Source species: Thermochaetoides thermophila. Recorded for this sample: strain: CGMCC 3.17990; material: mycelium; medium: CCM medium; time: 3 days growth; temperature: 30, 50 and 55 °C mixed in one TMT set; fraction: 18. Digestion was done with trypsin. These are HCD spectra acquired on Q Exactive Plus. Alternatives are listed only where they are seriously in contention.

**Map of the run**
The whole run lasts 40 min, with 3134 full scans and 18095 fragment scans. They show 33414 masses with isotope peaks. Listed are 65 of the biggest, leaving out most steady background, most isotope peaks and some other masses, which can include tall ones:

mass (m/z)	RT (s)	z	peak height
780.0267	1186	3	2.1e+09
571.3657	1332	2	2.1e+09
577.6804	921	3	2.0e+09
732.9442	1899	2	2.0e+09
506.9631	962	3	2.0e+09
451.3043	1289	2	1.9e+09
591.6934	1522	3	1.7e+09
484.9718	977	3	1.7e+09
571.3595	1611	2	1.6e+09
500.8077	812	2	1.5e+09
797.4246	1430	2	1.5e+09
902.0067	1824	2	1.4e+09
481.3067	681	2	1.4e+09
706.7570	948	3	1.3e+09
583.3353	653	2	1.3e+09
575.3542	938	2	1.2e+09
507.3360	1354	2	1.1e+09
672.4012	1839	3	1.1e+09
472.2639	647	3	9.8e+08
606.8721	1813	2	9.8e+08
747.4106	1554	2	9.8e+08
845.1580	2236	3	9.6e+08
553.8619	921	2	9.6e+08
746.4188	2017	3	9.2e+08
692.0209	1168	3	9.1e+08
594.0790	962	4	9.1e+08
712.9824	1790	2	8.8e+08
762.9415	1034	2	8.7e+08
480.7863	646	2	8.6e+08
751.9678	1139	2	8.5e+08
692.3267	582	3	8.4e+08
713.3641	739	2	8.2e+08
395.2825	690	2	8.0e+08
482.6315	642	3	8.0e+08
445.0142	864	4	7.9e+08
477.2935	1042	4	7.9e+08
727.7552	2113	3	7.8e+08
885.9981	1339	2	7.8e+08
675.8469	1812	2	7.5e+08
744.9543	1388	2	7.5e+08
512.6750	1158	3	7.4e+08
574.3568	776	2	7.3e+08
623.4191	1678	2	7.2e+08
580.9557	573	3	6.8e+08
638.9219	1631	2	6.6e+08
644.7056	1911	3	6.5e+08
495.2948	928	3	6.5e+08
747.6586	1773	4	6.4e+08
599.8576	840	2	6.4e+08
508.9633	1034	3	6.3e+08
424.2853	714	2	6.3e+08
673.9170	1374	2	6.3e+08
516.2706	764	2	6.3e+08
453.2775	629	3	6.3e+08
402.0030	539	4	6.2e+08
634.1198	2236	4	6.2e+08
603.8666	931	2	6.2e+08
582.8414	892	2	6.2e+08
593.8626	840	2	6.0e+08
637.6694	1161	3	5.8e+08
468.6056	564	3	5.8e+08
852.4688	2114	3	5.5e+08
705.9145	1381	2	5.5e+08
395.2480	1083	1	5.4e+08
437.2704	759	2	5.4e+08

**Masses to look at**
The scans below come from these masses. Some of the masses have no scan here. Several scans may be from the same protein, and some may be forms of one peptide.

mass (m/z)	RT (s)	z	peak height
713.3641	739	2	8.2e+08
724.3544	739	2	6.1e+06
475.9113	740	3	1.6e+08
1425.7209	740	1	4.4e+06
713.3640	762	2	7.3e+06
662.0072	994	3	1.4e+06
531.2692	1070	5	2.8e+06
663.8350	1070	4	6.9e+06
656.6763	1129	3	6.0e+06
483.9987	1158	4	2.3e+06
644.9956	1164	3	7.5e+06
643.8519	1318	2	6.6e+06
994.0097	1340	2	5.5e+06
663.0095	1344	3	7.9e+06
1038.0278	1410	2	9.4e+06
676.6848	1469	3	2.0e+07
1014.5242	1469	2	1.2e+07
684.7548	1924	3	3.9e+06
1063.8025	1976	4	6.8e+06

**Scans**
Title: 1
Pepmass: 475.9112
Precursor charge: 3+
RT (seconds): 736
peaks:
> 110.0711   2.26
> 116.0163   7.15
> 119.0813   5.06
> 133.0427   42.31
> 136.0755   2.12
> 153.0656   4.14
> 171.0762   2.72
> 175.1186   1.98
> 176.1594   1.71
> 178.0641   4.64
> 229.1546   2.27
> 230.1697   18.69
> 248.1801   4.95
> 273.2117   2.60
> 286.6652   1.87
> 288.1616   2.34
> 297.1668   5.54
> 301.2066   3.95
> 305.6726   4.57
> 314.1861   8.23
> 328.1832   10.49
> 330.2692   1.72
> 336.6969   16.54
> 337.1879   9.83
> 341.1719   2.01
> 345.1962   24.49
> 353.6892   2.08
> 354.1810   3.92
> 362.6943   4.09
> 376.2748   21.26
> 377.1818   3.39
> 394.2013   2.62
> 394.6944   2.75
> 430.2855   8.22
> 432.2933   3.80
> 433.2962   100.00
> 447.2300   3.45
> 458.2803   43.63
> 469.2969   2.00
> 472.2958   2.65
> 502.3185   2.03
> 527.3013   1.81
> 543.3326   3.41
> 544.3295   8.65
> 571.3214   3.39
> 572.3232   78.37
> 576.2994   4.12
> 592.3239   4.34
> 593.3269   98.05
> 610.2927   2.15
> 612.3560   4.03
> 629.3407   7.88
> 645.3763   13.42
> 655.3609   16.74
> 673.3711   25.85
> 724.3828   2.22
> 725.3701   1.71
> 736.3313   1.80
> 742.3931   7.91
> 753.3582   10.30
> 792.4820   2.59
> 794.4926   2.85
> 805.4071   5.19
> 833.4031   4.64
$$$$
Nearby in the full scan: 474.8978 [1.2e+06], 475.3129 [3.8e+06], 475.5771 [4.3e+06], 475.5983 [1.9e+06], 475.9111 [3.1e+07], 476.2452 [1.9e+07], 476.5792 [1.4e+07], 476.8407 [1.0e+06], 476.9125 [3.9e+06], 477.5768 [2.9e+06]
Interpretation: [+229.1629]-DLNTC[+57.0215]C[+57.0215]GK[+229.1629]
Reliability: confident
Peak labels: y2 433.30 | y3 593.33 | b3 572.32 | b2 458.28 | C(cam) immonium 133.04 | b4 673.37 | b1 345.20 | y1 376.27 | intact tag 230.17 | b4-H2O 655.36 | a4 645.38 | y4 753.36 | a3 544.33 | a2 430.29 | y3^2+ 297.17 | a5 805.41 | b5 833.40 | y3-NH3 576.30 | y4^2+ 377.18 | y4-NH3 736.33

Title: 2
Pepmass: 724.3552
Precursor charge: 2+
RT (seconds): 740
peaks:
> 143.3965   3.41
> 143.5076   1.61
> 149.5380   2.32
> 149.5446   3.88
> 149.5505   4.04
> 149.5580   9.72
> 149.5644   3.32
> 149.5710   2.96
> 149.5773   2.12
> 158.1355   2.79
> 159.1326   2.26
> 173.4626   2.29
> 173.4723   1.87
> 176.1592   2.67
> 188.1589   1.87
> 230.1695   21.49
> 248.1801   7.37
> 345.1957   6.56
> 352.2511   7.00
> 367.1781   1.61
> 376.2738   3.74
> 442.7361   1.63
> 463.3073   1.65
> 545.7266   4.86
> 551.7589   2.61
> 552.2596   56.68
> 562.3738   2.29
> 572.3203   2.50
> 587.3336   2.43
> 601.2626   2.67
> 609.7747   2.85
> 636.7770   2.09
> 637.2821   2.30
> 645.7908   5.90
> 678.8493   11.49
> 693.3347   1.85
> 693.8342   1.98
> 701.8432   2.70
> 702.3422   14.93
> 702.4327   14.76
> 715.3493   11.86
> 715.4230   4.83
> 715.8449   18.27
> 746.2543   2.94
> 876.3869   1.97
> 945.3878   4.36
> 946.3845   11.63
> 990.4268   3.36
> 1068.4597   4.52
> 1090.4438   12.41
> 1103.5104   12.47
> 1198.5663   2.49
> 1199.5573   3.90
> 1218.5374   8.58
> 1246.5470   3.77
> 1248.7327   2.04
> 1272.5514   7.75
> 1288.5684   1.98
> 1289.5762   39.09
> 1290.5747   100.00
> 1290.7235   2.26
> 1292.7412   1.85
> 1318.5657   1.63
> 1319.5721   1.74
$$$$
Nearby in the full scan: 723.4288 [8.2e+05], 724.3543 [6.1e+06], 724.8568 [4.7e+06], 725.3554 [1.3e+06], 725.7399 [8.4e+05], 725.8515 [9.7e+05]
Interpretation: unassigned

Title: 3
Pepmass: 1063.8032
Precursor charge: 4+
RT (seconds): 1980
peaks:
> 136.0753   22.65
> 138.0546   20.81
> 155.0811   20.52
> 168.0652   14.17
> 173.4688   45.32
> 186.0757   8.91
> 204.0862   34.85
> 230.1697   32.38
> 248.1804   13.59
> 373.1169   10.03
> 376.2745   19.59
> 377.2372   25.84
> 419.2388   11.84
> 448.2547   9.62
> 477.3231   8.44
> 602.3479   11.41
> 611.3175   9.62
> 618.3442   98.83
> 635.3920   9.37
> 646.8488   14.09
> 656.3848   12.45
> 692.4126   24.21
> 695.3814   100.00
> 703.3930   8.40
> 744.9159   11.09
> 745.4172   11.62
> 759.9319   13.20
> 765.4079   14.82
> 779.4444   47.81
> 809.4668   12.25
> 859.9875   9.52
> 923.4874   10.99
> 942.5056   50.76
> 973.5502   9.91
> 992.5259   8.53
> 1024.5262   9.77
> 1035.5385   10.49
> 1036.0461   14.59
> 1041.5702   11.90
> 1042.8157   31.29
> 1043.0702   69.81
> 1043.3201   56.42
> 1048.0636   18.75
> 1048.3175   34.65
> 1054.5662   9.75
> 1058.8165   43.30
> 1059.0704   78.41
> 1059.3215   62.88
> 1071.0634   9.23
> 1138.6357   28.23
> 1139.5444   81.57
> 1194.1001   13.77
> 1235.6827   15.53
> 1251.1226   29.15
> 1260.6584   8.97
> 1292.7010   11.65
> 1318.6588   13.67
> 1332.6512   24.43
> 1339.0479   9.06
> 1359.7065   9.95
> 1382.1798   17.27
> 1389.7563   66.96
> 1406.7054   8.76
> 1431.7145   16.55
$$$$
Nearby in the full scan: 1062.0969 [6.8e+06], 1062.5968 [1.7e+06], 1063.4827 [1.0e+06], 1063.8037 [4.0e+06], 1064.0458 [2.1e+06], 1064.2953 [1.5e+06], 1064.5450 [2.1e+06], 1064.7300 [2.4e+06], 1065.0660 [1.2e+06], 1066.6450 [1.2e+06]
Interpretation: [+229.1629]-FPGAYSATDPGILVNIHSAMN[+0.9840]NYVVPGPPVYSGGTTK[+229.1629] via the M+1 peak
Reliability: possible
Alternative assignments: [+229.1629]-FPGAYSATDPGILVN[+0.9840]IHSAMNNYVVPGPPVYSGGTTK[+229.1629] via the M+1 peak - unlikely; [+229.1629]-FPGAYSATDPGILVNIHSAMNN[+0.9840]YVVPGPPVYSGGTTK[+229.1629] via the M+1 peak - unlikely
Peak labels, assuming the first: y12^2+ 695.38 | y10^2+ 618.34 | b9 1139.54 | y12 1389.76 | y7 942.51 | y6 779.44 | intact tag 230.17 | b22^2+ 1251.12 | y9 1138.64 | b1 377.24 | b23^2+ 1332.65 | y5 692.41 | Y immonium 136.08 | internal PG 155.08 | y1 376.27 | b24^2+ 1382.18 | b25^2+ 1431.71 | y10 1235.68 | b5 765.41 | b18^2+ isotope 1036.05 | y11^2+ 646.85 | b21^2+ 1194.10 | y8 1041.57 | y11 1292.70 | y13^2+ isotope 745.42 | b4 602.35 | y13^2+ 744.92 | b7 923.49 | b18^2+ 1035.54 | b8 1024.53 | internal PGPPV 448.25 | internal PGPPVY 611.32 | y4 635.39 | b19^2+ 1071.06 | b12 1406.71 | y2 477.32

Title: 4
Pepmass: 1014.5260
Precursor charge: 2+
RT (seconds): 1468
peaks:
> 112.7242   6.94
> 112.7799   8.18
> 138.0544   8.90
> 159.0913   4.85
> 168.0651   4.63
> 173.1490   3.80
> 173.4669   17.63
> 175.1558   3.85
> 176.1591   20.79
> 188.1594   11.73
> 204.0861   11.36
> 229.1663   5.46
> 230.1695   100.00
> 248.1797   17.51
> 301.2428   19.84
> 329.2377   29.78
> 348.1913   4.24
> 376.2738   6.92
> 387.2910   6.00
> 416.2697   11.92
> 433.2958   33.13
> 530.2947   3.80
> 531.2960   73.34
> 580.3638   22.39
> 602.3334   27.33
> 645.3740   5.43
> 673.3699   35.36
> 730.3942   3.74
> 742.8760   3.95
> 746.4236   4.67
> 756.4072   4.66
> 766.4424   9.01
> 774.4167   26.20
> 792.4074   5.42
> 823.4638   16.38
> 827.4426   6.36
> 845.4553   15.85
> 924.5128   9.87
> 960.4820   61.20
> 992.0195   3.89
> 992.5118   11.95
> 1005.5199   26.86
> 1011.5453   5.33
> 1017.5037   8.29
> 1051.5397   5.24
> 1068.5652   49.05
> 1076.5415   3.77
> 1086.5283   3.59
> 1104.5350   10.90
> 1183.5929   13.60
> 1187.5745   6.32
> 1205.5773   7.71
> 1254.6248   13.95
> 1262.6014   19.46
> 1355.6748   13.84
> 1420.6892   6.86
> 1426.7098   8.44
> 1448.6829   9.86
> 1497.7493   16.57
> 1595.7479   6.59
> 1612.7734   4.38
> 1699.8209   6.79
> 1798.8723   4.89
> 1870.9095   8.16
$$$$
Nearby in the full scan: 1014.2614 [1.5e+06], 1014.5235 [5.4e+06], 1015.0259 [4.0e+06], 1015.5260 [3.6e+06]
Interpretation: not identified

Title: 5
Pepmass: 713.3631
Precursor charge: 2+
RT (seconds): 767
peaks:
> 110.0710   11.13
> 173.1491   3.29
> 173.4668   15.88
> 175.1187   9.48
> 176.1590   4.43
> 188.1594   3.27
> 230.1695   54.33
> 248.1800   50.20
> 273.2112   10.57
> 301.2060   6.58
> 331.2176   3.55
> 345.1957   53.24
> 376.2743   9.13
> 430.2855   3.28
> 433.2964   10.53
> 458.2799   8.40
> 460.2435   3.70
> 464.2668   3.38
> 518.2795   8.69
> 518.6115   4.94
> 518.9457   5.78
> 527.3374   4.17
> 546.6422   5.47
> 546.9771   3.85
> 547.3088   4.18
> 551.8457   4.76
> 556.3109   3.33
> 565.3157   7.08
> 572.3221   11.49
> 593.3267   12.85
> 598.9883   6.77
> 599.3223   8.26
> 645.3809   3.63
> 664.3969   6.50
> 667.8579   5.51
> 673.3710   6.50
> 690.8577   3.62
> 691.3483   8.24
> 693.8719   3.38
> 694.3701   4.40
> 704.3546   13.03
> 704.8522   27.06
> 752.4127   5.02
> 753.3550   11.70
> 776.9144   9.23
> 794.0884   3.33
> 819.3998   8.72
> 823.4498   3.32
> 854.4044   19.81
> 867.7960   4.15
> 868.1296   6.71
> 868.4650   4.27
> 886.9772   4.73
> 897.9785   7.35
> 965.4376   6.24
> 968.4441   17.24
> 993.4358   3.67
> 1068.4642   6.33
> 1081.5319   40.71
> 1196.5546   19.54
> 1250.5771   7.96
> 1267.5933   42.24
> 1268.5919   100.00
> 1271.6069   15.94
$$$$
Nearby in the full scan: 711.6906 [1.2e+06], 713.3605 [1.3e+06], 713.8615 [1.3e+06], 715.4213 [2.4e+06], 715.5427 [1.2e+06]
Same neutral mass as scan 1, at another charge. Recurring here: scan 1's b1, b2, b3, b4, y1, y2, y3 and y4.
Interpretation: [+229.1629]-DLNTC[+57.0215]C[+57.0215]GK[+229.1629]
Reliability: confident
Peak labels: intact tag 230.17 | b1 345.20 | y7 1081.53 | parent-NH3^2+ 704.85 | y5 854.40 | y6 968.44 | parent-H2O^2+ 704.35 | y3 593.33 | y4 753.36 | b3 572.32 | y2 433.30 | y1 376.27 | b2 458.28 | b4 673.37 | a6 965.44 | b6 993.44 | a2 430.29

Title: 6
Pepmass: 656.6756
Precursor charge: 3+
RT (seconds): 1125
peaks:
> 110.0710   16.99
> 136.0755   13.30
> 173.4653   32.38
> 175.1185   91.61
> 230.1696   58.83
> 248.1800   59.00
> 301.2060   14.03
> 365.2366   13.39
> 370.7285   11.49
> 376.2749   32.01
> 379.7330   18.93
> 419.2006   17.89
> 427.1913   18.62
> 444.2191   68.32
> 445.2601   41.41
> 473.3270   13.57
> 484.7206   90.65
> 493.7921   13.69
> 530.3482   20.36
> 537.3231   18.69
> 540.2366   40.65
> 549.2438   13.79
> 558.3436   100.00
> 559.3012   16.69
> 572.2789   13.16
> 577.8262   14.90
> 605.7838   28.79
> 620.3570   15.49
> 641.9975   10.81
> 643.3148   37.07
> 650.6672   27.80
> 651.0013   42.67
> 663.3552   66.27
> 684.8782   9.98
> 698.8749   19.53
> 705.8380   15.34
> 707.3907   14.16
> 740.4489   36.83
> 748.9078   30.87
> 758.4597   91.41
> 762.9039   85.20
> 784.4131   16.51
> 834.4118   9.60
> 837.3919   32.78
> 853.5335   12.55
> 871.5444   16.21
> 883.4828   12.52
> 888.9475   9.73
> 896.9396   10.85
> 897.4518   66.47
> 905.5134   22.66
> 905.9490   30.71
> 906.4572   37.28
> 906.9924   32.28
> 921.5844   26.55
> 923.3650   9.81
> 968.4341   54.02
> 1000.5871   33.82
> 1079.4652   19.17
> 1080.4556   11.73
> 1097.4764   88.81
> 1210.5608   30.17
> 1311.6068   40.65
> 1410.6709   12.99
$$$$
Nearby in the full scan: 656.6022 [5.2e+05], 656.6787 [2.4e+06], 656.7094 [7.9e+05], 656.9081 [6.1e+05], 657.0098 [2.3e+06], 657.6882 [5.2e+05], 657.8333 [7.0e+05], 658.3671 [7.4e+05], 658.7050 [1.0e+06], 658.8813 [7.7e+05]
Interpretation: [+229.1629]-AGSIVTIEMH[+57.0215]AQPGDR
Reliability: probable
Peak labels: b4 558.34 | y1 175.12 | b6 758.46 | y8^2+ 484.72 | y9 1097.48 | b12^2+ 762.90 | y4 444.22 | b15^2+ 897.45 | b10^2+ 663.36 | intact tag 230.17 | y8 968.43 | parent-NH3^3+ 651.00 | b3 445.26 | y9-H2O^2+ 540.24 | y11 1311.61 | y6 643.31 | b6-H2O 740.45 | b8 1000.59 | y7 837.39 | y10 1210.56 | y10^2+ 605.78 | parent-H2O^3+ 650.67 | a4 530.35 | b11^2+ 698.87 | y9-H2O 1079.47 | y4-NH3 427.19 | y7^2+ 419.20 | H immonium 110.07 | b7 871.54 | y12^2+ 705.84 | b1 301.21 | y9^2+ 549.24 | y5 572.28 | y12 1410.67 | b7-H2O 853.53 | y9-NH3 1080.46 | b15-NH3^2+ 888.95 | y15^2+ 834.41

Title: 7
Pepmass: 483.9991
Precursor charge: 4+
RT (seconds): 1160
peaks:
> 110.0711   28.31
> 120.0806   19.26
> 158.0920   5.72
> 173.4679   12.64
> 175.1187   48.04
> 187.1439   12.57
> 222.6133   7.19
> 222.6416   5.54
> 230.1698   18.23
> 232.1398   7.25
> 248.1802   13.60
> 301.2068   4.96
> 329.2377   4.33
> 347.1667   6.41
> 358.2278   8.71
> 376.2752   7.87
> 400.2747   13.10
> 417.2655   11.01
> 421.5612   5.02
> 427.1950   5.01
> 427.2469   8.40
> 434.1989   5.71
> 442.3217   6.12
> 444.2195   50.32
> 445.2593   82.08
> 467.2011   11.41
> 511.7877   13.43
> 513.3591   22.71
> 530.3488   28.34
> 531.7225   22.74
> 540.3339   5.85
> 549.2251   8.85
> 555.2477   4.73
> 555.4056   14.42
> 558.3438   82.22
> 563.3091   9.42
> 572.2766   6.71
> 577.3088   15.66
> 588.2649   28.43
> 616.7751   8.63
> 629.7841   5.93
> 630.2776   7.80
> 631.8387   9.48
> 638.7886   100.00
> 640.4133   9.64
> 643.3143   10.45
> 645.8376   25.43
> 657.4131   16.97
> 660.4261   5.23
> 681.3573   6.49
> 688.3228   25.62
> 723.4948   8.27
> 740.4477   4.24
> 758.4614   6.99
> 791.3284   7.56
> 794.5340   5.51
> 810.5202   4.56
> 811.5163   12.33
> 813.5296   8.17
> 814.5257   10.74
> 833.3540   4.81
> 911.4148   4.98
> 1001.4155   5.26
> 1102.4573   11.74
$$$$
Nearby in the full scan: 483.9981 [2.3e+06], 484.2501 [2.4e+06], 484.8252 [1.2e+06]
Compared with scan 6, the neutral mass is about 35.04 Da lighter. The peaks in common include that scan's b1, b3, b4, b6, y1, y4, y5 and y6. Moved by the same mass, divided by the ion's charge: that scan's b10^2+ to 645.84, b11^2+ to 681.36, y9^2+ to 531.72, y10^2+ to 588.26, y12^2+ to 688.32.
Interpretation: [+229.1629]-AGSIVTIEMHAQPGDR + a sodium ion in place of a proton (+21.982 Da) (site open)
Reliability: probable
Peak labels: y11^2+ 638.79 | b4 558.34 | b3 445.26 | y4 444.22 | y1 175.12 | y10^2+ 588.26 | a4 530.35 | H immonium 110.07 | y12^2+ 688.32 | b10^2+ 645.84 | y9^2+ 531.72 | intact tag 230.17 | b5 657.41 | a3 417.27 | y6 643.31 | b2 358.23 | b3-H2O 427.25 | y11-NH3^2+ 630.28 | y4^2+ 222.61 | b6 758.46 | y5 572.28 | b11^2+ 681.36 | y3 347.17 | y11-H2O^2+ 629.78 | b4-H2O 540.33 | y1-NH3 158.09 | y4-NH3 427.20 | y8 911.41 | b1 301.21 | y5-NH3 555.25 | b6-H2O 740.45

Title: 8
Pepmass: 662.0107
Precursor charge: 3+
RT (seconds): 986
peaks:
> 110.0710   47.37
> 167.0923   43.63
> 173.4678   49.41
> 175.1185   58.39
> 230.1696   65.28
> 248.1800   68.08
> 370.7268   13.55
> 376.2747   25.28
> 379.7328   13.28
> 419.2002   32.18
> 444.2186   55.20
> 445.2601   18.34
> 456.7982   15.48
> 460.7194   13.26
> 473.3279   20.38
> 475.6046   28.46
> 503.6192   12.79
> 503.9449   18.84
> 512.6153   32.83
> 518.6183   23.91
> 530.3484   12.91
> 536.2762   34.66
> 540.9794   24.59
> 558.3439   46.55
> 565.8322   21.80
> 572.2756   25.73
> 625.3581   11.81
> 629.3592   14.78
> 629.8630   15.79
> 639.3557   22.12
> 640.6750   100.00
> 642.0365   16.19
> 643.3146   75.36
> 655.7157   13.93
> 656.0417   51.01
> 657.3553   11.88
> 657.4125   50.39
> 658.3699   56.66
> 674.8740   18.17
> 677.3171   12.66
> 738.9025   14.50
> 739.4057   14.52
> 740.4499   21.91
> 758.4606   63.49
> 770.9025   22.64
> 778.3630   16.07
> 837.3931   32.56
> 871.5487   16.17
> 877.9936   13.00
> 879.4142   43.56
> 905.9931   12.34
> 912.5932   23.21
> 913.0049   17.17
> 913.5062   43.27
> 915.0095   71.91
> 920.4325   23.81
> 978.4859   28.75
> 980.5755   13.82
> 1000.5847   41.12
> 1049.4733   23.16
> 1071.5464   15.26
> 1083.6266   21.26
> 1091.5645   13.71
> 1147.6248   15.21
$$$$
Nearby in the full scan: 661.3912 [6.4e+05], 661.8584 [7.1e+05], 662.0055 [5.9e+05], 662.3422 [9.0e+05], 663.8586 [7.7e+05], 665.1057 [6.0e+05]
Compared with scan 6, this peptide measures about 16.01 Da heavier. Recurring here: that scan's b7, b8, y1, y4, y5, y6, y7 and y7^2+. Shifted by that mass, divided by the ion's charge: that scan's b12^2+ to 770.90.
Interpretation: [+229.1629]-AGSIVTIEM[+15.9949]H[+57.0215]AQPGDR
Reliability: probable
Peak labels: parent-CH4SO^3+ 640.68 | y6 643.31 | intact tag 230.17 | b6 758.46 | y1 175.12 | y4 444.22 | b5 657.41 | H immonium 110.07 | b4 558.34 | b8 1000.58 | y7 837.39 | y7^2+ 419.20 | y5 572.28 | y8-CH4SO 920.43 | y9-CH4SO 1049.47 | b12^2+ 770.90 | b6-H2O 740.45 | b9-CH4SO 1083.63 | b3 445.26 | b7 871.55 | b9 1147.62 | a4 530.35

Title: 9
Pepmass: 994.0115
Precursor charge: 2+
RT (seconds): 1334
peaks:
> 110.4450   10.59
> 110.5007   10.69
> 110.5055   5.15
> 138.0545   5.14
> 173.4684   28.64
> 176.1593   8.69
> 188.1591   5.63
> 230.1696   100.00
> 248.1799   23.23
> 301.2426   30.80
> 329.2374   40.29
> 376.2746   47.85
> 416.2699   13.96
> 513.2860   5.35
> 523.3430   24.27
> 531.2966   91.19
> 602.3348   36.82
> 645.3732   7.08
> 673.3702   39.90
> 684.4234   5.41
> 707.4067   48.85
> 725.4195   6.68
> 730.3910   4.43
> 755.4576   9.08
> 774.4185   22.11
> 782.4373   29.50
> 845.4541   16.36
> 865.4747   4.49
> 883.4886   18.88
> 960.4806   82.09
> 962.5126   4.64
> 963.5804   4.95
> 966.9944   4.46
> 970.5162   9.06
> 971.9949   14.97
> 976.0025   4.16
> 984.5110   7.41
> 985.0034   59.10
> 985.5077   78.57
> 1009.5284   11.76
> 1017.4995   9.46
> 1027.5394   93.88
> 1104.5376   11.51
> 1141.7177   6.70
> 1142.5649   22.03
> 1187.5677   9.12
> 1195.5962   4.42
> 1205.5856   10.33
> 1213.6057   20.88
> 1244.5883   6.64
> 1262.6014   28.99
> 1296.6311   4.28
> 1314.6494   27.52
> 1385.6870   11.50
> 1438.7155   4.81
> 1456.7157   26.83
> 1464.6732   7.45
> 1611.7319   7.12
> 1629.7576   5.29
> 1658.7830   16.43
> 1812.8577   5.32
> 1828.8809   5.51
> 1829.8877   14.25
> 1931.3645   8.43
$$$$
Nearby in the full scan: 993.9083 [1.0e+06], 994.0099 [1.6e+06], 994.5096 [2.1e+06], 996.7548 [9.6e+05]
Interpretation: [+229.1629]-VSDAATADGSTGW[+15.9949]FK[+229.1629]
Reliability: probable
Peak labels: intact tag 230.17 | y7 1027.54 | b3 531.30 | b8 960.48 | parent-H2O^2+ isotope 985.51 | parent-H2O^2+ 985.00 | y3-H2O 707.41 | y1 376.27 | b1 329.24 | b5 673.37 | b4 602.33 | a1 301.24 | y4 782.44 | b12 1262.60 | y10 1314.65 | y12 1456.72 | y2 523.34 | b6 774.42 | y8 1142.56 | y9 1213.61 | y5 883.49 | y14 1658.78 | b7 845.45 | b2 416.27 | y7-H2O 1009.53 | b10 1104.54 | y11 1385.69 | b11 1205.59 | b9 1017.50 | b11-H2O 1187.57 | y6 970.52 | b13 1464.67 | b14 1611.73 | a5 645.37 | y3 725.42 | b12-H2O 1244.59 | b3-H2O 513.29 | y12-H2O 1438.72 | y5-H2O 865.47 | y9-H2O 1195.60 | y10-H2O 1296.63

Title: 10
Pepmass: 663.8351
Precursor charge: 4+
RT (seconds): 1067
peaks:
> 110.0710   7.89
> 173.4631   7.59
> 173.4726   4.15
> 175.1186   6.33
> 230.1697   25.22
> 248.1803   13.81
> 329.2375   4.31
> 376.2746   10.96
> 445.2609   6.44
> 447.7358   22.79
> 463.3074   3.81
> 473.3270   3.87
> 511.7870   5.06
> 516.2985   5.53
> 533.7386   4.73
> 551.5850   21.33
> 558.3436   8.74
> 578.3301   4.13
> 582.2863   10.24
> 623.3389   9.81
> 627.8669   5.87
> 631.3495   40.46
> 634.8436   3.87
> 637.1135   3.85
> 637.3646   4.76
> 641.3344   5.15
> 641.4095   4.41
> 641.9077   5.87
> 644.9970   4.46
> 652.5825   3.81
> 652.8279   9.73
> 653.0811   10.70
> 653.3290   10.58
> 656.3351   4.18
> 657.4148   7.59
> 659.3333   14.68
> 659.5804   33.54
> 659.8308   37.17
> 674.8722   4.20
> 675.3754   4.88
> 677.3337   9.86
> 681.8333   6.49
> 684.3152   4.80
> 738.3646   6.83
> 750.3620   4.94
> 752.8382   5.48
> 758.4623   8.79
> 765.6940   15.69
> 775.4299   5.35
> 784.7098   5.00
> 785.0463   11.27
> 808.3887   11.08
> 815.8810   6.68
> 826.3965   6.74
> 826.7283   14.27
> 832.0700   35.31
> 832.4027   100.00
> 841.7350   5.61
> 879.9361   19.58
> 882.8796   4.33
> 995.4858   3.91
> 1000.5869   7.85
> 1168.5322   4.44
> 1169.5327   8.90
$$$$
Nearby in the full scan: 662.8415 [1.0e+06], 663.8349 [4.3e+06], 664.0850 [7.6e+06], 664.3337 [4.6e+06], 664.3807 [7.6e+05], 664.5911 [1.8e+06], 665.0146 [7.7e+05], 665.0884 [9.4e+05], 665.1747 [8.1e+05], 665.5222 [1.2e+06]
Compared with scan 7, this peptide measures about 719.34 Da heavier. The peaks in common include that scan's b3, b4, b5 and b6. Moved by the same mass, divided by the ion's charge: that scan's y4^2+ to 582.29 (y8^2+ here).
Interpretation: [+229.1629]-AGSIVTIEMHAQPGDRDC[+57.0215]SK[+229.1629] plus a sodium ion in place of a proton (+21.982 Da), site not determined
Reliability: probable
Peak labels: parent-NH3^4+ isotope 659.83 | parent-NH3^4+ 659.58 | intact tag 230.17 | y5^2+ 447.74 | b15^2+ 879.94 | parent-H2O^4+ 659.33 | y19^3+ isotope 785.05 | y1 376.27 | y8^2+ 582.29 | b17^3+ 677.33 | y3 623.34 | b6 758.46 | b4 558.34 | H immonium 110.07 | b5 657.41 | y4 738.36 | y12^2+ 815.88 | y10^2+ 681.83 | b3 445.26 | y19^3+ 784.71 | y11^2+ 750.36 | y13-NH3^2+ 882.88 | y2 463.31

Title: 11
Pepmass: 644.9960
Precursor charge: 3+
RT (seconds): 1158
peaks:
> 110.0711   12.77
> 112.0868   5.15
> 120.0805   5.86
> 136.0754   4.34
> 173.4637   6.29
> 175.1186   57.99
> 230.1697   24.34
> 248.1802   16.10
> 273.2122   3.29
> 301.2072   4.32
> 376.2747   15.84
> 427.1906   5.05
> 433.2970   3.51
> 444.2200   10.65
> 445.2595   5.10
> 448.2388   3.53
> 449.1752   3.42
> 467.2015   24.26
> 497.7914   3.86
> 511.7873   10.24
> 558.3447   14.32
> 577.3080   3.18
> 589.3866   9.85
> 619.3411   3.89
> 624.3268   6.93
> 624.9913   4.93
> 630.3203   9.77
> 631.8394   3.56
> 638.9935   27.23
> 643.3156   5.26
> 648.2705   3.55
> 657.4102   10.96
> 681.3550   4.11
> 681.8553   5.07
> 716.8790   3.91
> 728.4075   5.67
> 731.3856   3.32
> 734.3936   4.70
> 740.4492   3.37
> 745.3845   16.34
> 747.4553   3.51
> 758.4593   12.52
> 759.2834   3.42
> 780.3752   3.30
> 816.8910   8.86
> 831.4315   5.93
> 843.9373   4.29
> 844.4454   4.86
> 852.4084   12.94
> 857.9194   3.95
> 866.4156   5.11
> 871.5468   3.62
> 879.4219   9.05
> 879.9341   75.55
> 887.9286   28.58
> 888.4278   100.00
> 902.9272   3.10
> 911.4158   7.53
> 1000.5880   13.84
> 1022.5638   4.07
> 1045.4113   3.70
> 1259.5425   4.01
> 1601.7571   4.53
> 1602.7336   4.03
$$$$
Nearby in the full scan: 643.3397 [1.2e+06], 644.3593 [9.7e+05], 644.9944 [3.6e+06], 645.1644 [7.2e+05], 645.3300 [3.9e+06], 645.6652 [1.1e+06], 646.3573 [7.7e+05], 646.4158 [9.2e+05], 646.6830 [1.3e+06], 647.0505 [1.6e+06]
Same neutral mass as scan 7, in a different charge state and at about the same time. Recurring here: scan 7's b4, b5, b6, b11^2+, y1, y4, y6 and y8.
Interpretation: [+229.1629]-AGSIVTIEMHAQPGDR and a sodium ion in place of a proton (+21.982 Da), position not fixed by the fragments
Reliability: probable
Peak labels: b15^2+ 879.93 | y1 175.12 | parent-H2O^3+ 638.99 | intact tag 230.17 | b12^2+ 745.38 | b4 558.34 | H immonium 110.07 | b6 758.46 | b5 657.41 | y4 444.22 | y15^2+ 816.89 | y8 911.42 | y6 643.32 | R-NH3 immonium 112.09 | b3 445.26 | b11^2+ isotope 681.86 | y4-NH3 427.19 | b1 301.21 | b11^2+ 681.36 | b8 1022.56 | y11-NH3 1259.54 | y9-NH3 1045.41 | b7 871.55 | b6-H2O 740.45 | y7 780.38 | a1 273.21

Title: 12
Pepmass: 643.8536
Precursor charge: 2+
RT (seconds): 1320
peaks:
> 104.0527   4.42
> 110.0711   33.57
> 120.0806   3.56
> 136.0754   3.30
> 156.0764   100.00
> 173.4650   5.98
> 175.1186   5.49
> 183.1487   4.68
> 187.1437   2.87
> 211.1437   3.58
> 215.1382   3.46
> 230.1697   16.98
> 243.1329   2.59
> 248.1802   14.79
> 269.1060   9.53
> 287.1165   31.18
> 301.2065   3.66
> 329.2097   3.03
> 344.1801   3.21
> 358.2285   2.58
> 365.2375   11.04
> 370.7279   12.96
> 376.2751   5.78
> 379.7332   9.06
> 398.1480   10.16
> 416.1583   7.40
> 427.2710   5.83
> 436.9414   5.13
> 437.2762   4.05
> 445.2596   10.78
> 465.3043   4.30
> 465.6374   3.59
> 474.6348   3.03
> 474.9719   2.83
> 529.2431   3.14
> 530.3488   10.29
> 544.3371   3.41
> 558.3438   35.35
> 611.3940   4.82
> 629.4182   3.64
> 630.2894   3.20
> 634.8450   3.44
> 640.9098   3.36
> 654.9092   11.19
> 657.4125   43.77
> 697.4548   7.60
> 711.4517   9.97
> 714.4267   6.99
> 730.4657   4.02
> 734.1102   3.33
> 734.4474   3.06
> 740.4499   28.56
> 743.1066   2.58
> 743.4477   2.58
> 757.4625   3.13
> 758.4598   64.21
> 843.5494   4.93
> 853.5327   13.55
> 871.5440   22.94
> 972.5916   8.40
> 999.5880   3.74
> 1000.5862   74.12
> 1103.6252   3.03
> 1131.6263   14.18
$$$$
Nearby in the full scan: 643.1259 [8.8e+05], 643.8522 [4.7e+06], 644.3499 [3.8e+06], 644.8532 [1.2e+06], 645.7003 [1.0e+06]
Against scan 6, the neutral mass is about 681.31 Da lighter. The peaks in common include scan 6's b1, b3, b4, b6, b7 and b8. Shifted by that mass: that scan's y7 to 156.08 (y1 here), y8 to 287.12 (y2 here), y9 to 416.16 (y3 here), y10 to 529.24 (y4 here), y11 to 630.29 (y5 here).
Interpretation: [+229.1629]-AGSIVTIEMH
Reliability: confident
Peak labels: y1 156.08 | b8 1000.59 | b6 758.46 | b5 657.41 | b4 558.34 | H immonium 110.07 | y2 287.12 | b6-H2O 740.45 | b7 871.54 | intact tag 230.17 | b9 1131.63 | b7-H2O 853.53 | b3 445.26 | a4 530.35 | y3-H2O 398.15 | y2-H2O 269.11 | a8 972.59 | y3 416.16 | a7 843.55 | M immonium 104.05 | a6 730.47 | b1 301.21 | a5 629.42 | internal TI 215.14 | parent-H2O^2+ 634.85 | internal TIE 344.18 | y5 630.29 | y4 529.24 | a9 1103.63 | internal TI-CO 187.14 | internal IE 243.13 | b2 358.23

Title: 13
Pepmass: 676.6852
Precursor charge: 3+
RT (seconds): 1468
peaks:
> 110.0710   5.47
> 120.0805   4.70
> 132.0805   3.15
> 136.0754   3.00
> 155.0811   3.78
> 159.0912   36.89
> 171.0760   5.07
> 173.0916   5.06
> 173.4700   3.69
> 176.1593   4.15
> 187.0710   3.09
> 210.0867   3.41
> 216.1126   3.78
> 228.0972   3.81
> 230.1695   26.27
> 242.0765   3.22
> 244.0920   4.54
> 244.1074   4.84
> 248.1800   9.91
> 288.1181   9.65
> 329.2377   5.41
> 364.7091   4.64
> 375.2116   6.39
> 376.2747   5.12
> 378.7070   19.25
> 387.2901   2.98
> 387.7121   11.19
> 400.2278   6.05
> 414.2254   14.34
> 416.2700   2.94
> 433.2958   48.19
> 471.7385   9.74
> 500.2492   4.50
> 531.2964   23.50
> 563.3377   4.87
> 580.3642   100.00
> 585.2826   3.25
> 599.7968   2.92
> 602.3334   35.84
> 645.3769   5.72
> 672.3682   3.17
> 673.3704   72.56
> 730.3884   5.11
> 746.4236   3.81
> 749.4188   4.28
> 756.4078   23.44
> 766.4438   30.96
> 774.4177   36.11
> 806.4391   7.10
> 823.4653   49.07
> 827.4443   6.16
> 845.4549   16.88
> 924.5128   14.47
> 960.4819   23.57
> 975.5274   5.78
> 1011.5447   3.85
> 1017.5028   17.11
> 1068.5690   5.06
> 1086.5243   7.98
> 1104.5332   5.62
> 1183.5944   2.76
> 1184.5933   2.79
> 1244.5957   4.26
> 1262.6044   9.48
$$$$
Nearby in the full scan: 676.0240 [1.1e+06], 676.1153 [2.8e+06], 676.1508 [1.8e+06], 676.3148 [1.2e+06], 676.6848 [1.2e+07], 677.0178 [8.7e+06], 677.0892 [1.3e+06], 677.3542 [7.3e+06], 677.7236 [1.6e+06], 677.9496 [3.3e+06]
Interpretation: none found

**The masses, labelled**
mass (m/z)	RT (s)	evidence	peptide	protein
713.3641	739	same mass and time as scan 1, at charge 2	[+229.1629]-DLNTC[+57.0215]C[+57.0215]GK[+229.1629]	lytic cellulose monooxygenase (C4-dehydrogenating) (G0S408)
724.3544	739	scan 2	not assigned	-
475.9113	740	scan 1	[+229.1629]-DLNTC[+57.0215]C[+57.0215]GK[+229.1629]	lytic cellulose monooxygenase (C4-dehydrogenating) (G0S408)
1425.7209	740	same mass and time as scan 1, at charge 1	[+229.1629]-DLNTC[+57.0215]C[+57.0215]GK[+229.1629]	lytic cellulose monooxygenase (C4-dehydrogenating) (G0S408)
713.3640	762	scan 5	[+229.1629]-DLNTC[+57.0215]C[+57.0215]GK[+229.1629]	lytic cellulose monooxygenase (C4-dehydrogenating) (G0S408)
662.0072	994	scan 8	[+229.1629]-AGSIVTIEM[+15.9949]H[+57.0215]AQPGDR	lytic cellulose monooxygenase (C4-dehydrogenating) (G0S408)
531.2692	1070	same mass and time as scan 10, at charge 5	[+229.1629]-AGSIVTIEMHAQPGDRDC[+57.0215]SK[+229.1629] + a sodium ion in place of a proton (+21.982 Da) (site open)	lytic cellulose monooxygenase (C4-dehydrogenating) (G0S408)
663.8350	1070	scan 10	[+229.1629]-AGSIVTIEMHAQPGDRDC[+57.0215]SK[+229.1629] with a sodium ion in place of a proton (+21.982 Da); the site is not settled	lytic cellulose monooxygenase (C4-dehydrogenating) (G0S408)
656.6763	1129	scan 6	[+229.1629]-AGSIVTIEMH[+57.0215]AQPGDR	lytic cellulose monooxygenase (C4-dehydrogenating) (G0S408)
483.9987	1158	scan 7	[+229.1629]-AGSIVTIEMHAQPGDR with a sodium ion in place of a proton (+21.982 Da); the site is not settled	lytic cellulose monooxygenase (C4-dehydrogenating) (G0S408)
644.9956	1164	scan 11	[+229.1629]-AGSIVTIEMHAQPGDR + a sodium ion in place of a proton (+21.982 Da) (site open)	lytic cellulose monooxygenase (C4-dehydrogenating) (G0S408)
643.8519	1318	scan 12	[+229.1629]-AGSIVTIEMH	lytic cellulose monooxygenase (C4-dehydrogenating) (G0S408)
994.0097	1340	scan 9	[+229.1629]-VSDAATADGSTGW[+15.9949]FK[+229.1629]	lytic cellulose monooxygenase (C4-dehydrogenating) (G0S408)
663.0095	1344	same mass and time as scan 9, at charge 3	[+229.1629]-VSDAATADGSTGW[+15.9949]FK[+229.1629]	lytic cellulose monooxygenase (C4-dehydrogenating) (G0S408)
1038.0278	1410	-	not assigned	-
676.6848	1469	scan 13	not assigned	-
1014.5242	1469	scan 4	not assigned	-
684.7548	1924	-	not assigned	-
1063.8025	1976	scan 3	[+229.1629]-FPGAYSATDPGILVNIHSAMN[+0.9840]NYVVPGPPVYSGGTTK[+229.1629] via the M+1 peak (uncertain)	lytic cellulose monooxygenase (C4-dehydrogenating) (G0S408)

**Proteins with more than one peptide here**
- Scans 1, 3, 5, 6, 7, 8, 9, 10, 11 and 12: 6 peptides of lytic cellulose monooxygenase (C4-dehydrogenating) (CTHT_0022130, G0S408, Chaetomium thermophilum). These scans cover residues 72-91, 109-123, 147-154 and 210-246 of its 322 residues.